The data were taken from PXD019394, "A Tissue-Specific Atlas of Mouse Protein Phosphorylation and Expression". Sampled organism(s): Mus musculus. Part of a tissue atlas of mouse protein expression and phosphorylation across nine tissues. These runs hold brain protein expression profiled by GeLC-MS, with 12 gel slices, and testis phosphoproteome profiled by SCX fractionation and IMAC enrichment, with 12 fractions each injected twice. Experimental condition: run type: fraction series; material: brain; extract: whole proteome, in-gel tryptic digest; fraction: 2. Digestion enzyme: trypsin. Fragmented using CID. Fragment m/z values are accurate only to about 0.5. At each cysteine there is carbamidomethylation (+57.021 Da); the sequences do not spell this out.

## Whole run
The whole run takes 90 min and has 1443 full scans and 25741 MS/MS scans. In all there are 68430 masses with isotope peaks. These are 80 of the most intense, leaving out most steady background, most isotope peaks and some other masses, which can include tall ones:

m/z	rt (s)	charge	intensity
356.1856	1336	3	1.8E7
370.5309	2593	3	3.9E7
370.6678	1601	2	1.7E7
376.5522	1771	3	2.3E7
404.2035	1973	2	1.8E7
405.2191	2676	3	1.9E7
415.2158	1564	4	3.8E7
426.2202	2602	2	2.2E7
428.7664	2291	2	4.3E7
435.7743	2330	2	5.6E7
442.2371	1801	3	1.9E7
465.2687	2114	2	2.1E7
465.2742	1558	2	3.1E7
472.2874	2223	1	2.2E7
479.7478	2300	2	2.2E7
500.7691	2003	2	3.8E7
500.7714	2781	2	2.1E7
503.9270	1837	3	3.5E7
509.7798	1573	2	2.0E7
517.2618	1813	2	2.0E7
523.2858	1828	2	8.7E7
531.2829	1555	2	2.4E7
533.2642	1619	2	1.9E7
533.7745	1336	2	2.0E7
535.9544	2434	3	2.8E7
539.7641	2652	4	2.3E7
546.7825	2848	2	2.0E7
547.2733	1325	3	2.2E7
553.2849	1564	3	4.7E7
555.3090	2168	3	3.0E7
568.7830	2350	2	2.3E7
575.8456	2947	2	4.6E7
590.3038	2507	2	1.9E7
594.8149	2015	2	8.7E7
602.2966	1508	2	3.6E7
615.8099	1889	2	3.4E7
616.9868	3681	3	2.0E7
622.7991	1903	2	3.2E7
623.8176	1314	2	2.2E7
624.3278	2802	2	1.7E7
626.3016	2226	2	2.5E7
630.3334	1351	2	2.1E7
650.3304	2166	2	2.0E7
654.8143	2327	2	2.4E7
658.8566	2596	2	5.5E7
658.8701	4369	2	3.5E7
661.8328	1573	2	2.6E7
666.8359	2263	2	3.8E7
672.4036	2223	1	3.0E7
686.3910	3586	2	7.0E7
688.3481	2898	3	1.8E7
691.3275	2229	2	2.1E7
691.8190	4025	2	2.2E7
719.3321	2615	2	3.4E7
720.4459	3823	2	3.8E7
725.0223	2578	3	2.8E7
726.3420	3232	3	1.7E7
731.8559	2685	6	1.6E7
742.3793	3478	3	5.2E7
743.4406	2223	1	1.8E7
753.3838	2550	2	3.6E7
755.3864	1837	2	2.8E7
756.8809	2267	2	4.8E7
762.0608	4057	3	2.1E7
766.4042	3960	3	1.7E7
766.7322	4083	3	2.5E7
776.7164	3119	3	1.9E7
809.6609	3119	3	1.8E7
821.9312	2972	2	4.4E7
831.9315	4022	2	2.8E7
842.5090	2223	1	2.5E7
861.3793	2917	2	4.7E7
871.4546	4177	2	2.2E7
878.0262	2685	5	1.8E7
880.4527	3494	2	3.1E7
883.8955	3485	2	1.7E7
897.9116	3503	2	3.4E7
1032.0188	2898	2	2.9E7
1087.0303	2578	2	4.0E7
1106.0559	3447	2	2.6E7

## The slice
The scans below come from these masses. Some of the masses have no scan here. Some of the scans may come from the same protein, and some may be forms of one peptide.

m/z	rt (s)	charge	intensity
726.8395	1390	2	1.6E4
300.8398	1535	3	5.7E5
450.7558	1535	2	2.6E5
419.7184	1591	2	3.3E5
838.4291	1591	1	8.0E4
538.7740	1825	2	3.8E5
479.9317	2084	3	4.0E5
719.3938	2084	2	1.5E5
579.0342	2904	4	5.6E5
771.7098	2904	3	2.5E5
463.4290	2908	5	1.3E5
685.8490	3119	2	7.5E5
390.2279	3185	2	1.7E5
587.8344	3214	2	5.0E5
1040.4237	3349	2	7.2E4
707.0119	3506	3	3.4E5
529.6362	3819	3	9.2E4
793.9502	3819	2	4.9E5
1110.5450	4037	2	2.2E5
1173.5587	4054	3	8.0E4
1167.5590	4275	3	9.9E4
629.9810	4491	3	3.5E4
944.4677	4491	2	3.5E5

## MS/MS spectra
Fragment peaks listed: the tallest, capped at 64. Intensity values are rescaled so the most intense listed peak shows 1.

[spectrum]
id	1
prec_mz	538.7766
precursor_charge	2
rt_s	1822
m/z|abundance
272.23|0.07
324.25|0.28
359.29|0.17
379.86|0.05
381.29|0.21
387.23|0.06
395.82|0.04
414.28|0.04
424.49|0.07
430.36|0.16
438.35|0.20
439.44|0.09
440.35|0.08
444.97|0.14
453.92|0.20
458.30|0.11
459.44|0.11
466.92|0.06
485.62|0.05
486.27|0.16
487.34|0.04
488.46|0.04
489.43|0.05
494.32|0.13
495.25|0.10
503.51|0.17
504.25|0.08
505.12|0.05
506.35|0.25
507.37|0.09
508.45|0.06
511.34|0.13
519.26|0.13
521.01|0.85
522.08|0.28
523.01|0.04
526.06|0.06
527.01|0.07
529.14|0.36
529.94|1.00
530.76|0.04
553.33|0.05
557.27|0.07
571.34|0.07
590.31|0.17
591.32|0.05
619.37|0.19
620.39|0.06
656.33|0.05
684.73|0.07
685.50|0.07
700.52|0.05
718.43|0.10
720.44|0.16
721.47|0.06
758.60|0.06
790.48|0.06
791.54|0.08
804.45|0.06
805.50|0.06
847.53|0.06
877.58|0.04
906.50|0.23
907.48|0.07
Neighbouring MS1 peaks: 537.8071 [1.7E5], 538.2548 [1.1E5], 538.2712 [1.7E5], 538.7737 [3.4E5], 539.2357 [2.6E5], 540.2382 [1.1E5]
Peaks accounted for: 272.23 y2, 359.29 y3, 453.92 y8++, 458.30 b5, 503.51 y9++, 506.35 y4, 507.37 y4 M+1, 529.94 p-H2O++, 553.33 b6-H2O, 571.34 b6, 619.37 y5, 620.39 y5 M+1, 718.43 b7, 720.44 y6, 721.47 y6 M+1, 791.54 y7, 805.50 b8, 906.50 y8, 907.48 y8 M+1
Ranking:
1) AVDATLM(ox)SPR 99%
From: Teneurin-2 (Tenm2, Q9WTS5)

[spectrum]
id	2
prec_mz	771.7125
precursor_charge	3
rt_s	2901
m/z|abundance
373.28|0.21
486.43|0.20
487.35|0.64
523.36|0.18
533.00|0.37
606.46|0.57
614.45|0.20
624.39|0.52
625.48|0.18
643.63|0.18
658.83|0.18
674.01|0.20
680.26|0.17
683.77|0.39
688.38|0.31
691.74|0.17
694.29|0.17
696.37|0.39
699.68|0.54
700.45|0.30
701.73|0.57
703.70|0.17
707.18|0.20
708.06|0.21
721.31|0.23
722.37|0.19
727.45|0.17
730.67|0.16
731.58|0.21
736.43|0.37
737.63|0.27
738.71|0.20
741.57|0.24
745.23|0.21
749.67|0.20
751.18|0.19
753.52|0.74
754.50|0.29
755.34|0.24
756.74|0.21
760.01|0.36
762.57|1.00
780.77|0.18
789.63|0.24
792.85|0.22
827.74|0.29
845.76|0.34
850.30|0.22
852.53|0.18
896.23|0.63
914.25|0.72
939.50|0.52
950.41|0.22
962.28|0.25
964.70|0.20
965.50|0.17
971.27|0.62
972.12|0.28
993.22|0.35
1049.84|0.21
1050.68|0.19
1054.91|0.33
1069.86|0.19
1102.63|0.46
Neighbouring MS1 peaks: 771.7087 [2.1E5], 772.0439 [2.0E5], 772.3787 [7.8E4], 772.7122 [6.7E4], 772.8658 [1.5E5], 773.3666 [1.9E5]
Peaks accounted for: 373.28 y3, 487.35 y4, 523.36 b5, 533.00 b9++, 606.46 b10++, 624.39 y5, 707.18 y11++, 731.58 b12++, 827.74 y13++, 845.76 b14++, 852.53 y7, 896.23 y14++, 914.25 b15++, 939.50 y8, 964.70 y15++, 971.27 b16++, 993.22 y16++, 1049.84 y17++, 1102.63 y9
Ranking:
1) TNLGHHLQYFYSDLHNPTR 99%
From: Teneurin-2 (Tenm2, Q9WTS5)

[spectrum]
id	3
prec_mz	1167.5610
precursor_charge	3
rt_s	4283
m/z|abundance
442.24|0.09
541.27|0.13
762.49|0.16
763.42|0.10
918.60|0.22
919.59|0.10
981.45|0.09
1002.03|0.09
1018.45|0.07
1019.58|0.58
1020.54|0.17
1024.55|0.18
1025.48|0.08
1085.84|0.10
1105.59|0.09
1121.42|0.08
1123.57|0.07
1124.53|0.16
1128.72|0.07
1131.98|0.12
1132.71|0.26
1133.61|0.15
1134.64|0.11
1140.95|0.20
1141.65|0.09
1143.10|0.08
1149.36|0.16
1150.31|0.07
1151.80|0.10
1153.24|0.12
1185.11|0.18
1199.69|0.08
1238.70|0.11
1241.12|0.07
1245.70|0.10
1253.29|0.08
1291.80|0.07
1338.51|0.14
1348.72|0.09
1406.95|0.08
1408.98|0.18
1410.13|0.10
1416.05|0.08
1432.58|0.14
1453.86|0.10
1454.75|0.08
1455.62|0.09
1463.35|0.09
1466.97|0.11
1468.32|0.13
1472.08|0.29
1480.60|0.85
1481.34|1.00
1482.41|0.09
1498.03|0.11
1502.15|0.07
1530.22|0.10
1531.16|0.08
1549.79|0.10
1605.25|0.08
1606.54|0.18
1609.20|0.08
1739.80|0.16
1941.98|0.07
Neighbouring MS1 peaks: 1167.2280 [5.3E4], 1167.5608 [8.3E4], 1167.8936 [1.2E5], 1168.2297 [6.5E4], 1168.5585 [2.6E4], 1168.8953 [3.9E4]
Peaks accounted for: 442.24 b3, 541.27 b4, 762.49 y6, 763.42 y6 M+1, 918.60 y8, 919.59 y8 M+1, 981.45 y18++, 1019.58 y9, 1020.54 y9 M+1, 1024.55 y19++, 1123.57 y21-H2O++, 1124.53 b9, 1128.72 b20++, 1132.71 y10 or y21++, 1185.11 b21++, 1245.70 y11, 1432.58 y26++, 1453.86 b12, 1454.75 b12 M+1, 1480.60 y27++, 1530.22 y28++, 1739.80 b15
Ranking:
1) MYFVPPPYELSESQASEN(deam)GQLITGVQQTTER 75%
2) none of these 25%
From: Teneurin-2 (Tenm2, Q9WTS5), if the peptide is right

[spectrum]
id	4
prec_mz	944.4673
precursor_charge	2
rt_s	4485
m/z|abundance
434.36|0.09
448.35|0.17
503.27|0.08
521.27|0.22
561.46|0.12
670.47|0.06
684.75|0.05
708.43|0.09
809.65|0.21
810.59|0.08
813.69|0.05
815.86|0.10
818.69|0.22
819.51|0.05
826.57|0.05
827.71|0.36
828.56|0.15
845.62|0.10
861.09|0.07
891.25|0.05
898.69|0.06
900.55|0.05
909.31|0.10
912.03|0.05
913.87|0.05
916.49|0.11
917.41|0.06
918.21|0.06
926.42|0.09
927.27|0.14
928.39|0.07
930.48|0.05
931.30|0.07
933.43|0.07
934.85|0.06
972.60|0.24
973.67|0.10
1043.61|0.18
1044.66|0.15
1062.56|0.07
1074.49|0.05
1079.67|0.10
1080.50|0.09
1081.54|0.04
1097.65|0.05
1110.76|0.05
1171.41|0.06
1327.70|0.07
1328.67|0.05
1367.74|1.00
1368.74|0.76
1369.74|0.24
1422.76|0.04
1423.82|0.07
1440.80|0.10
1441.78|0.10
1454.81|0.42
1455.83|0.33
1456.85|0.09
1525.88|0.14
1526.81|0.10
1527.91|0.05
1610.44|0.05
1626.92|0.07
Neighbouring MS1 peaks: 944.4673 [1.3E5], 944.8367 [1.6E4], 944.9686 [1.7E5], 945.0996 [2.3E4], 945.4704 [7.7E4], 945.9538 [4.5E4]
Peaks accounted for: 434.36 b4, 448.35 y3, 503.27 b5-H2O, 521.27 b5, 561.46 y4, 684.75 y11++, 708.43 y5, 809.65 y6, 810.59 y6 M+1, 818.69 y14-H2O++, 827.71 y14++, 845.62 b8, 898.69 b9-H2O, 916.49 b9, 917.41 b9 M+1, 972.60 y7, 973.67 y7 M+1, 1043.61 y8, 1044.66 y8 M+1, 1062.56 b10-NH3, 1079.67 b10, 1080.50 b10 M+1, 1327.70 b12, 1328.67 b12 M+1, 1367.74 y11, 1368.74 y11 M+1, 1422.76 b13-H2O, 1423.82 b13-NH3, 1440.80 b13, 1441.78 b13 M+1, 1454.81 y12, 1455.83 y12 M+1, 1525.88 y13, 1526.81 y13 M+1, 1626.92 b14
Ranking:
1) SFQASPNLAYTFIWDK 99%
From: Teneurin-2 (Tenm2, Q9WTS5)

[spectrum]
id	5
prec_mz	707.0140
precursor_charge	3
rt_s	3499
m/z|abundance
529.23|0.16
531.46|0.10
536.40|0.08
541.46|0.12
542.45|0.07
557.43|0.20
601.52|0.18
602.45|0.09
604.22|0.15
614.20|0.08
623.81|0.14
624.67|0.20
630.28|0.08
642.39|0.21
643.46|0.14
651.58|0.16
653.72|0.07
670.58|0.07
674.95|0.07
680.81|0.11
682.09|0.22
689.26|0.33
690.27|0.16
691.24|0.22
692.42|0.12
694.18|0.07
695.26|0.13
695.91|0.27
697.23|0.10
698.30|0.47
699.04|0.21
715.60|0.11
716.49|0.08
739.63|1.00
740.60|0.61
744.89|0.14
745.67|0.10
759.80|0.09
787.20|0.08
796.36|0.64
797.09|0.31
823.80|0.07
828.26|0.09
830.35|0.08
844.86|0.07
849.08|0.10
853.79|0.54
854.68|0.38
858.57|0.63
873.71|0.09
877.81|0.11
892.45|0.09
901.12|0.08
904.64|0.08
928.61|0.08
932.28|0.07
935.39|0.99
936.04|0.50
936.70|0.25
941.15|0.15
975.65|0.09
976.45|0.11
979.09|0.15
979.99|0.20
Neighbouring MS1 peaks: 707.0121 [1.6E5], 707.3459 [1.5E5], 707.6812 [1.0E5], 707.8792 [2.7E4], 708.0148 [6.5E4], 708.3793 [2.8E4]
Peaks accounted for: 529.23 b4, 601.52 y6, 602.45 y6 M+1, 642.39 b5, 653.72 y12++, 682.09 y13++, 715.60 y7, 739.63 y14++, 796.36 y15++ or b7-H2O, 853.79 y16++, 935.39 y17++
Ranking:
1) YSYDLN(deam)GNLHLLNPGNSAR 70%
2) YSYDLNGN(deam)LHLLNPGNSAR 20%
The fragments leave the site open.
From: Teneurin-2 (Tenm2, Q9WTS5)

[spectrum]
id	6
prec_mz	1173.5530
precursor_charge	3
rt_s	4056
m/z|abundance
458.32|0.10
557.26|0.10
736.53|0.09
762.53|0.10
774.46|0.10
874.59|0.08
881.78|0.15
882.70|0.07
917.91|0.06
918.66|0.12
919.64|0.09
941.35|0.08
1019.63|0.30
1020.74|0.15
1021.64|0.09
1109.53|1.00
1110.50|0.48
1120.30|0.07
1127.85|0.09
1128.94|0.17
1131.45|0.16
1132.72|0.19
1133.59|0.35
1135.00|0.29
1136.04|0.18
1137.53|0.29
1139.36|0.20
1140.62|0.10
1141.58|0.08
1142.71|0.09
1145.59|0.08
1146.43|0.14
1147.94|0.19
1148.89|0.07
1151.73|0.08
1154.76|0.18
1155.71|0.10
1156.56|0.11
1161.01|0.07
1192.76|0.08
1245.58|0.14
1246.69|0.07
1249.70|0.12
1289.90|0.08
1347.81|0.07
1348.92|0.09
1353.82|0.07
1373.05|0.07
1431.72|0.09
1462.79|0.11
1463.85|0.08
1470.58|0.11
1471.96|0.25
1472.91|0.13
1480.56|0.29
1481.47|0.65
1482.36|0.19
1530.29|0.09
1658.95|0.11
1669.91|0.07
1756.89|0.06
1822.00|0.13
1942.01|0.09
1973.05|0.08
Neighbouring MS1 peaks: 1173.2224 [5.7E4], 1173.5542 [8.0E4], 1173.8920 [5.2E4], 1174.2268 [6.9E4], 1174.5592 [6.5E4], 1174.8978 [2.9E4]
Peaks accounted for: 458.32 b3, 557.26 b4, 762.53 y6, 881.78 y16++, 918.66 y8, 919.64 y8 M+1, 1019.63 y9, 1020.74 y9 M+1, 1127.85 b20-H2O++, 1132.72 y10, 1140.62 b9, 1141.58 b9 M+1, 1245.58 y11, 1246.69 y11 M+1, 1249.70 b22++, 1471.96 y27-H2O++, 1530.29 y28++
Ranking:
1) M(ox)YFVPPPYELSESQASEN(deam)GQLITGVQQTTER with an M+2 precursor 50%
2) M(ox)YFVPPPYELSESQASENGQLITGVQQ(deam)TTER with an M+2 precursor 10%
3) M(ox)YFVPPPYELSESQASENGQLITGVQ(deam)QTTER with an M+2 precursor 10%
4) M(ox)YFVPPPYELSESQASENGQ(deam)LITGVQQTTER with an M+2 precursor 5%
5) none of these 25%
From: Teneurin-2 (Tenm2, Q9WTS5), if the peptide is right

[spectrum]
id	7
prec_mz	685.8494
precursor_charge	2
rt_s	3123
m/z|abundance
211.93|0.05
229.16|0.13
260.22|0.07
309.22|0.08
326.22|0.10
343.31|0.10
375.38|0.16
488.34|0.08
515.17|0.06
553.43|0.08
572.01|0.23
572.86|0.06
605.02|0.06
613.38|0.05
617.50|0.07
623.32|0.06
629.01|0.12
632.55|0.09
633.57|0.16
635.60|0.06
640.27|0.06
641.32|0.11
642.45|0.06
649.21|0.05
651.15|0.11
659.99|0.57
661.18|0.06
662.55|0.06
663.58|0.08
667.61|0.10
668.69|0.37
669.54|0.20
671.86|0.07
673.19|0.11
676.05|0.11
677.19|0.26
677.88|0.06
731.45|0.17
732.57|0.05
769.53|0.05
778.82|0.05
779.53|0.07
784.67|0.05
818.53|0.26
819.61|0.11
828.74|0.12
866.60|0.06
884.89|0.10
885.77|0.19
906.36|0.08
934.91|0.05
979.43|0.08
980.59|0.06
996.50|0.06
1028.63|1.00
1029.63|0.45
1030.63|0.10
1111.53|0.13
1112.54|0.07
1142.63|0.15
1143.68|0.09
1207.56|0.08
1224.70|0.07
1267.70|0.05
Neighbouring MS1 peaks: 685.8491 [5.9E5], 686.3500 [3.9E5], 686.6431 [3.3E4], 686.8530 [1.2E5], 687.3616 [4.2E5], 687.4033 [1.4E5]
Peaks accounted for: 229.16 b2, 260.22 y2, 326.22 b3-NH3, 343.31 b3, 375.38 y3, 488.34 y4, 553.43 b5, 572.01 y10++, 617.50 y5, 623.32 b6-NH3, 629.01 y11++, 640.27 b6, 677.19 p-H2O++, 731.45 y6, 732.57 y6 M+1, 818.53 y7, 819.61 y7 M+1, 979.43 b9-NH3, 980.59 b9-NH3 M+1, 996.50 b9, 1028.63 y9, 1029.63 y9 M+1, 1111.53 b10, 1112.54 b10 M+1, 1142.63 y10, 1143.68 y10 M+1, 1207.56 b11-NH3, 1224.70 b11
Ranking:
1) NNNPLSNELDLK 99%
From: Teneurin-2 (Tenm2, Q9WTS5)

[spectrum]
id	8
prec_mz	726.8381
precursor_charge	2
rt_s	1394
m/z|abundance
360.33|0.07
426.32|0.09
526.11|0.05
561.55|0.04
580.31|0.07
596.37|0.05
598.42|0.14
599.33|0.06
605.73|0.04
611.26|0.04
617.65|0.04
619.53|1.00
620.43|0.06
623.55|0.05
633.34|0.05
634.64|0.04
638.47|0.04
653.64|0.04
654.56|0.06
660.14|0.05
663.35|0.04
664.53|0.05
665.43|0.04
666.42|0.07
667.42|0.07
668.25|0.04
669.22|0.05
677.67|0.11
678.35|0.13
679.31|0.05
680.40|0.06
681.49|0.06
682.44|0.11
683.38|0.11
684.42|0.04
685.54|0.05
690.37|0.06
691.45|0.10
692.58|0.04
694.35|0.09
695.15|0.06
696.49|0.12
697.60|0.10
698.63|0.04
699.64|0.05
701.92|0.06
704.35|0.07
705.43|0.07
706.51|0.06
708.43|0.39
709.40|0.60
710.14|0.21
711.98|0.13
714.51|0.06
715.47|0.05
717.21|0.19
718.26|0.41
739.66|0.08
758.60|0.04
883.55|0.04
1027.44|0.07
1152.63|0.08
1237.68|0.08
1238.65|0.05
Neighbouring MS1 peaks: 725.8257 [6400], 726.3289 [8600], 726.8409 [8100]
Peaks accounted for: 426.32 y4, 619.53 y13++, 696.49 b8-H2O, 714.51 b8, 718.26 p-H2O++, 883.55 y9, 1027.44 b11, 1237.68 y13, 1238.65 y13 M+1
Ranking:
1) SQPGAEGSPESPPGR 80%
2) none of these 20%
From: Muscarinic acetylcholine receptor M1 (Chrm1, P12657), if the peptide is right

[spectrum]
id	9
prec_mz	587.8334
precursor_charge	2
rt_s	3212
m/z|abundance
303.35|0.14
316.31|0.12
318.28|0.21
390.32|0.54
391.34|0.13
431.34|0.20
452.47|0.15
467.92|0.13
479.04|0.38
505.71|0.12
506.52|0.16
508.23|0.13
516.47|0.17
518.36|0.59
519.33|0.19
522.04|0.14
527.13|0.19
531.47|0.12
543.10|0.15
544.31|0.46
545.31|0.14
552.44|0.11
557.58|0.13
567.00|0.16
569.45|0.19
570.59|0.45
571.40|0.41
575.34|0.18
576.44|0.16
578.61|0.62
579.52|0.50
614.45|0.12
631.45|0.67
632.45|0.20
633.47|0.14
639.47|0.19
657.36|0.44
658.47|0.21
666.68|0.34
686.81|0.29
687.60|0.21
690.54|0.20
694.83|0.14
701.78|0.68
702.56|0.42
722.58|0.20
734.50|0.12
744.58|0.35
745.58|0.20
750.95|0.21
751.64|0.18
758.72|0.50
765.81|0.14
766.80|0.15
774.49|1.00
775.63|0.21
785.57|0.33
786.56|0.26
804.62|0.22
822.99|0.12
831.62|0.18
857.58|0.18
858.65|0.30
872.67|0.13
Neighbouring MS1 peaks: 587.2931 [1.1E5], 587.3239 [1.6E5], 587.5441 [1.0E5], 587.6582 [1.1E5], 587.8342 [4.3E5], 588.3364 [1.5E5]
Peaks accounted for: 303.35 y2, 316.31 y5++, 318.28 b3, 390.32 y3, 391.34 y3 M+1, 431.34 b4, 479.04 y8++, 518.36 y4, 519.33 y4 M+1, 544.31 b5 or y9++, 578.61 p-H2O++, 614.45 y5-NH3, 631.45 y5, 632.45 y5 M+1, 639.47 b6-H2O, 657.36 b6, 658.47 b6 M+1, 744.58 y6, 745.58 y6 M+1, 785.57 b7, 857.58 y7, 872.67 b8
Ranking:
1) SMVLLLQSQR 99%
From: Teneurin-2 (Tenm2, Q9WTS5)

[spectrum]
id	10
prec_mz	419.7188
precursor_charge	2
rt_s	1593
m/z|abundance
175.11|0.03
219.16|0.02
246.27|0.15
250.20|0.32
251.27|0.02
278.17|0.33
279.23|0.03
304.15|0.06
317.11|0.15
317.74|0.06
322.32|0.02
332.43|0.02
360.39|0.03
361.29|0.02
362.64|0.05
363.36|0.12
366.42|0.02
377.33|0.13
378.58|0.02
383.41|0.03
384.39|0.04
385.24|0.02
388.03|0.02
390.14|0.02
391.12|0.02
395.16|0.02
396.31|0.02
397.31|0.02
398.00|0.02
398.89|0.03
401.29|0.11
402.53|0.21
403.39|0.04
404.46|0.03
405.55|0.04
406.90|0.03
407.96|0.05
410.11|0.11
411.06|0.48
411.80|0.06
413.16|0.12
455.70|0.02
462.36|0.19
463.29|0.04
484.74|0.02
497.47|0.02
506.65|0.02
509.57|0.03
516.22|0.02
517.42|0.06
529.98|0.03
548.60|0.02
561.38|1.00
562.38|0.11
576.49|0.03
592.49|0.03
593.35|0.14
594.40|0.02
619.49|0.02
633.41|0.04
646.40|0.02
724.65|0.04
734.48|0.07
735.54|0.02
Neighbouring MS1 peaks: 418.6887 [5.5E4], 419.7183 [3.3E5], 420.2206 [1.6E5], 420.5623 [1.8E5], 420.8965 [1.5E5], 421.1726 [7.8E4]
Peaks accounted for: 246.27 y2, 250.20 a2, 278.17 b2, 377.33 b3, 411.06 p-H2O++, 462.36 y4, 463.29 y4 M+1, 561.38 y5, 562.38 y5 M+1, 593.35 b5, 594.40 b5 M+1
Ranking:
1) NYVTDVK 95%
From: Teneurin-2 (Tenm2, Q9WTS5)

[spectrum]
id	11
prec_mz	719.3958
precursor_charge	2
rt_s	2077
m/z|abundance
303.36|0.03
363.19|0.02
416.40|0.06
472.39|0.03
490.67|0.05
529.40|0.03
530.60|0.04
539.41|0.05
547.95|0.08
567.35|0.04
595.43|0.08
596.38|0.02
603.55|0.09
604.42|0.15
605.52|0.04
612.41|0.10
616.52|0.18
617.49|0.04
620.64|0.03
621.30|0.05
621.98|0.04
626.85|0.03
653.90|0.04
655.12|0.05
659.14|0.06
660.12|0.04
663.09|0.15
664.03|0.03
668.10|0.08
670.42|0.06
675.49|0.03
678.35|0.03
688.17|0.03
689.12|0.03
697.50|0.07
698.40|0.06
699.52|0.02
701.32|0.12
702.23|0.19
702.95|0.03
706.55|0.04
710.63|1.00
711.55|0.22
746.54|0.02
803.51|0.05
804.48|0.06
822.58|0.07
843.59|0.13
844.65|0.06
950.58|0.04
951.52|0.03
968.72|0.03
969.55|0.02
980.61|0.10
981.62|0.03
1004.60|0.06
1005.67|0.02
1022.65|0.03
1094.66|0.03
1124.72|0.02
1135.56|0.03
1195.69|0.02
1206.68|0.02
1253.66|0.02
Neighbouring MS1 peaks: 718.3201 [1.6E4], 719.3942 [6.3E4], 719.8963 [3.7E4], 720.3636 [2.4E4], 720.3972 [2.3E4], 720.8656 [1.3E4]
Peaks accounted for: 303.36 y3, 416.40 y4, 529.40 y5, 547.95 y10++, 567.35 a5, 595.43 b5, 596.38 b5 M+1, 603.55 y11-H2O++, 612.41 y11++, 616.52 y6, 617.49 y6 M+1, 663.09 y12++, 697.50 y7-H2O, 710.63 p-H2O++, 804.48 b7-H2O, 822.58 b7, 843.59 y8, 844.65 y8 M+1, 980.61 y9, 981.62 y9 M+1, 1004.60 b9-H2O, 1022.65 b9, 1094.66 y10
Ranking:
1) ITENHQVSIIAGR 99%
From: Teneurin-2 (Tenm2, Q9WTS5)

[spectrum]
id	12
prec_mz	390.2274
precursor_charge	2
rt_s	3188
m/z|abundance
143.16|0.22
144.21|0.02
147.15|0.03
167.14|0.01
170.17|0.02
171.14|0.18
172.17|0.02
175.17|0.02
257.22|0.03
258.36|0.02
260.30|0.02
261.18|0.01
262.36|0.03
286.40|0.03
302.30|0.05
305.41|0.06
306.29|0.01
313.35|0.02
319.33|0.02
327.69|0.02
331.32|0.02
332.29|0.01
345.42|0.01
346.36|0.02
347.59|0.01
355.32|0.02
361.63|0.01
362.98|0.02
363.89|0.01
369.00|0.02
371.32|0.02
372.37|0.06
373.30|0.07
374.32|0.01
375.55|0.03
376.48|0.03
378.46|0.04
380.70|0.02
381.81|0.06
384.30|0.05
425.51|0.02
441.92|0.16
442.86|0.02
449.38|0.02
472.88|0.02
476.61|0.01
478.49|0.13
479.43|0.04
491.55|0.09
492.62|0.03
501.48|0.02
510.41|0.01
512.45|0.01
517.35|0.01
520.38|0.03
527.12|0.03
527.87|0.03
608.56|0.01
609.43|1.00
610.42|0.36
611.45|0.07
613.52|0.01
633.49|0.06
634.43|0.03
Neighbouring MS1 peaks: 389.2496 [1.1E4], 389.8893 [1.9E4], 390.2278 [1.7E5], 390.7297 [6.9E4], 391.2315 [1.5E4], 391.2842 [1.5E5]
Peaks accounted for: 143.16 a2, 147.15 y1, 171.14 b2, 260.30 y2, 302.30 b3, 313.35 y3-H2O, 331.32 y3, 478.49 y4, 479.43 y4 M+1, 520.38 b5, 609.43 y5, 610.42 y5 M+1, 633.49 b6, 634.43 b6 M+1
Ranking:
1) GIMFAIK 99%
From: Teneurin-2 (Tenm2, Q9WTS5)

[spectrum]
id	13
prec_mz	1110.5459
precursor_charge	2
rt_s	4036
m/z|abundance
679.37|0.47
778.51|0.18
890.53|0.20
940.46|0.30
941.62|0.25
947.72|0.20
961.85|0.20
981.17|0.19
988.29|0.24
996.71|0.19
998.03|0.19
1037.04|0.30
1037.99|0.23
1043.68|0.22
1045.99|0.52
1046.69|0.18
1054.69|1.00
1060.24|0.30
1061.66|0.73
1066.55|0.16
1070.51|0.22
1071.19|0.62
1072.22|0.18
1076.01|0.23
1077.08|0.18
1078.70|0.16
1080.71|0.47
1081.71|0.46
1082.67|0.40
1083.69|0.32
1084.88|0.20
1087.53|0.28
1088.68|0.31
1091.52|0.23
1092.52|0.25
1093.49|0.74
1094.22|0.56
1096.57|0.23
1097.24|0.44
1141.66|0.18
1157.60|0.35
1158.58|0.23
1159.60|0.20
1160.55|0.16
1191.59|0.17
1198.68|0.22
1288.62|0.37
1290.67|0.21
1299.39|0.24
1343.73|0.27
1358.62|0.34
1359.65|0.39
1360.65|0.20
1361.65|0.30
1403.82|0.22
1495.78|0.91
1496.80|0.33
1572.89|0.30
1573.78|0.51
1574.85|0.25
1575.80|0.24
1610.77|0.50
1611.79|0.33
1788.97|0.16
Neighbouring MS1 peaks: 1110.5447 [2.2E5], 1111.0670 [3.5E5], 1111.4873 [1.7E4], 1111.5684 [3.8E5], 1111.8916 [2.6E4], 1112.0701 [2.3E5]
Peaks accounted for: 679.37 y6, 778.51 y7, 947.72 y18++, 1054.69 y9, 1061.66 b10-H2O, 1141.66 y10, 1198.68 y11, 1495.78 y14, 1496.80 y14 M+1, 1610.77 y15, 1611.79 y15 M+1
Ranking:
1) YYLAVDPVTGSLYVSDTNSR 99%
From: Teneurin-2 (Tenm2, Q9WTS5)

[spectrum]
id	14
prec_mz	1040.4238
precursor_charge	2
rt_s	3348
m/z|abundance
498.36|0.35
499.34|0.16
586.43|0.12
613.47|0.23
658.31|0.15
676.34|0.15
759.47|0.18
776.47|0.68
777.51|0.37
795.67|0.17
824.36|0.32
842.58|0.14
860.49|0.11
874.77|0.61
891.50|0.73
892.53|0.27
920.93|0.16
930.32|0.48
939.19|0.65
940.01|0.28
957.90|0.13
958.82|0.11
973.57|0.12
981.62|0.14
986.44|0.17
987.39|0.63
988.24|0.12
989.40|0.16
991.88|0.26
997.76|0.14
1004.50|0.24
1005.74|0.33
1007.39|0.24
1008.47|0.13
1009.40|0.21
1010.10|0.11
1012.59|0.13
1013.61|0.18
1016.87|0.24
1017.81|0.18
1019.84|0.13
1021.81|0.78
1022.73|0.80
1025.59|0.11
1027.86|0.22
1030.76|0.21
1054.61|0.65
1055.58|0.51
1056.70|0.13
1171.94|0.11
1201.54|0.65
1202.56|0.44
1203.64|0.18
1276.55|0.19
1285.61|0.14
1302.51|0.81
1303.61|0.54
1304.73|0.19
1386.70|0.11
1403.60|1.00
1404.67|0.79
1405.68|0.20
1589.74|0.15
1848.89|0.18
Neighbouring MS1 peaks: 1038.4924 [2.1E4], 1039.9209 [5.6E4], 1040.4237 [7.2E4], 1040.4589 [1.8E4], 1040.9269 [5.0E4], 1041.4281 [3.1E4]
Peaks accounted for: 498.36 y4, 499.34 y4 M+1, 613.47 y5, 658.31 b6-H2O, 676.34 b6, 759.47 b7-H2O or y6-NH3, 776.47 y6, 777.51 y6 M+1, 795.67 y12++, 860.49 b8-H2O, 874.77 y14++, 891.50 y7, 892.53 y7 M+1, 939.19 y15++, 1025.59 b9, 1054.61 y8, 1055.58 y8 M+1, 1201.54 y9, 1202.56 y9 M+1, 1285.61 b11-H2O or y10-NH3, 1302.51 y10, 1386.70 y11-NH3, 1403.60 y11, 1404.67 y11 M+1, 1589.74 y12
Ranking:
1) SDETGWTTFYDYDHEGR with an M+1 precursor 99%
From: Teneurin-2 (Tenm2, Q9WTS5)

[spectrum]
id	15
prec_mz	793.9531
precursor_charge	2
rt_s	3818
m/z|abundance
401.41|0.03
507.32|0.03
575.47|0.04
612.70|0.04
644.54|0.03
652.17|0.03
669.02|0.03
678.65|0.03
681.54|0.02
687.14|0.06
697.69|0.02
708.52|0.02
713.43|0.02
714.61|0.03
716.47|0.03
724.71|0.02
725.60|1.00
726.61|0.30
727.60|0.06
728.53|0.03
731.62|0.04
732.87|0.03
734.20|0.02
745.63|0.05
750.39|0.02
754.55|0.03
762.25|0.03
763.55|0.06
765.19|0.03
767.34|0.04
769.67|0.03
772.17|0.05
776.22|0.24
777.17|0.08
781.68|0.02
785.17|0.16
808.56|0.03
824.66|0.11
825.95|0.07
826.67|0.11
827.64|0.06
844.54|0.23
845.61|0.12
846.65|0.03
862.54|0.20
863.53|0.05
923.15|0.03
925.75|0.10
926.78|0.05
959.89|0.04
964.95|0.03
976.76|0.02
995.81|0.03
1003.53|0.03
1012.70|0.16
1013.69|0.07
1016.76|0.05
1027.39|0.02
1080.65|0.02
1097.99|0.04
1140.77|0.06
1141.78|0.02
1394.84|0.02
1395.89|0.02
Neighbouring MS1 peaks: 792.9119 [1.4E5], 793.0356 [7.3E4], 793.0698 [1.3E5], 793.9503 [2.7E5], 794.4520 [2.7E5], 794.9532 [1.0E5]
Peaks accounted for: 401.41 y3, 575.47 b5, 644.54 b6-H2O, 708.52 y6-NH3, 725.60 y6, 726.61 y6 M+1, 763.55 b7, 785.17 p-H2O++, 824.66 y7, 844.54 b8-H2O, 845.61 b8-H2O M+1, 862.54 b8, 863.53 b8 M+1, 925.75 y8, 926.78 y8 M+1, 1012.70 y9, 1013.69 y9 M+1, 1140.77 y10, 1141.78 y10 M+1, 1394.84 b13-H2O
Ranking:
1) ITMTQSTVPLNLIR 99%
From: Teneurin-2 (Tenm2, Q9WTS5)

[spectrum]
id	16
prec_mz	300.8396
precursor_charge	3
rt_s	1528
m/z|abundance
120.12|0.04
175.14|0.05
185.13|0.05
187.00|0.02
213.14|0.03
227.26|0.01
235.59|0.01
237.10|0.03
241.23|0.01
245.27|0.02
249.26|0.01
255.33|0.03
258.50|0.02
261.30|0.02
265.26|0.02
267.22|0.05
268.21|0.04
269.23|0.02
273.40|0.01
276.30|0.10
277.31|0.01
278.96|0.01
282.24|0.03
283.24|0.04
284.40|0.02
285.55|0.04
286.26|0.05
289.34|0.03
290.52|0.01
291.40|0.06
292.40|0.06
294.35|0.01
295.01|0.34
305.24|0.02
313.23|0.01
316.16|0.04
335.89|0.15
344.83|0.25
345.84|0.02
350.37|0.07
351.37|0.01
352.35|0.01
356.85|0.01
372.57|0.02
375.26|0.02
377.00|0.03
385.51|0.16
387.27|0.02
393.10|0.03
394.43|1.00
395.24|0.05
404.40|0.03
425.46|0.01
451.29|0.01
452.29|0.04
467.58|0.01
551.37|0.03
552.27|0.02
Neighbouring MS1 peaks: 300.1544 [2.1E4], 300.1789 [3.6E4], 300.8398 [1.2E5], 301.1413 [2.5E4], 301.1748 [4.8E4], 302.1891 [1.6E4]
Peaks accounted for: 120.12 imm F, 175.14 y1, 213.14 b2, 276.30 y4++, 295.01 p-H2O+++, 335.89 y5-H2O++, 344.83 y5++, 350.37 b3, 351.37 b3 M+1, 385.51 y6-H2O++, 394.43 y6++, 404.40 y3, 551.37 y4
Ranking:
1) LVHFTQR 95%
From: Teneurin-2 (Tenm2, Q9WTS5)

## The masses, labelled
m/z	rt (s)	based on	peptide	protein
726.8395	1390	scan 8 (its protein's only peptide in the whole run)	SQPGAEGSPESPPGR (uncertain)	Chrm1, if the peptide is right (rests on one peptide)
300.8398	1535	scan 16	LVHFTQR	Tenm2
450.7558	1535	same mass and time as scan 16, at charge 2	LVHFTQR	Tenm2
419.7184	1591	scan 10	NYVTDVK	Tenm2
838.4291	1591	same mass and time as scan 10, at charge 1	NYVTDVK	Tenm2
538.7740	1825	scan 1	AVDATLM(ox)SPR	Tenm2
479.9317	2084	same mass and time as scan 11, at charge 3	ITENHQVSIIAGR	Tenm2
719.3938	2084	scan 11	ITENHQVSIIAGR	Tenm2
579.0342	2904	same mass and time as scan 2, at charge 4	TNLGHHLQYFYSDLHNPTR	Tenm2
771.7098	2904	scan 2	TNLGHHLQYFYSDLHNPTR	Tenm2
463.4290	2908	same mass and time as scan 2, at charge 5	TNLGHHLQYFYSDLHNPTR	Tenm2
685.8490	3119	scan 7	NNNPLSNELDLK	Tenm2
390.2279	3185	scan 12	GIMFAIK	Tenm2
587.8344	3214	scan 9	SMVLLLQSQR	Tenm2
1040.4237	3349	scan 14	SDETGWTTFYDYDHEGR with an M+1 precursor	Tenm2
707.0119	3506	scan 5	YSYDLN(deam)GNLHLLNPGNSAR (site uncertain)	Tenm2
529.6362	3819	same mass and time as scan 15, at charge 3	ITMTQSTVPLNLIR	Tenm2
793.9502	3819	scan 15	ITMTQSTVPLNLIR	Tenm2
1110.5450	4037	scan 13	YYLAVDPVTGSLYVSDTNSR	Tenm2
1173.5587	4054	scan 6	M(ox)YFVPPPYELSESQASEN(deam)GQLITGVQQTTER with an M+2 precursor (uncertain)	Tenm2, if the peptide is right
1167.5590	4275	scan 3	MYFVPPPYELSESQASEN(deam)GQLITGVQQTTER (uncertain)	Tenm2, if the peptide is right
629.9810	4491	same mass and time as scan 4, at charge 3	SFQASPNLAYTFIWDK	Tenm2
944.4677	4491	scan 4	SFQASPNLAYTFIWDK	Tenm2

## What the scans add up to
- Scans 1, 2, 4, 5, 7, 9, 10, 11, 12, 13, 14, 15 and 16: 13 peptides of Teneurin-2 (Tenm2, Q9WTS5). These scans cover residues 1075-1088, 1103-1118, 1279-1298, 1340-1349, 1430-1442, 1683-1699, 1930-1939, 2214-2232, 2303-2321, 2412-2418, 2452-2470 and 2561-2567 of its 2764 residues. Scans 3 and 6 may belong here too.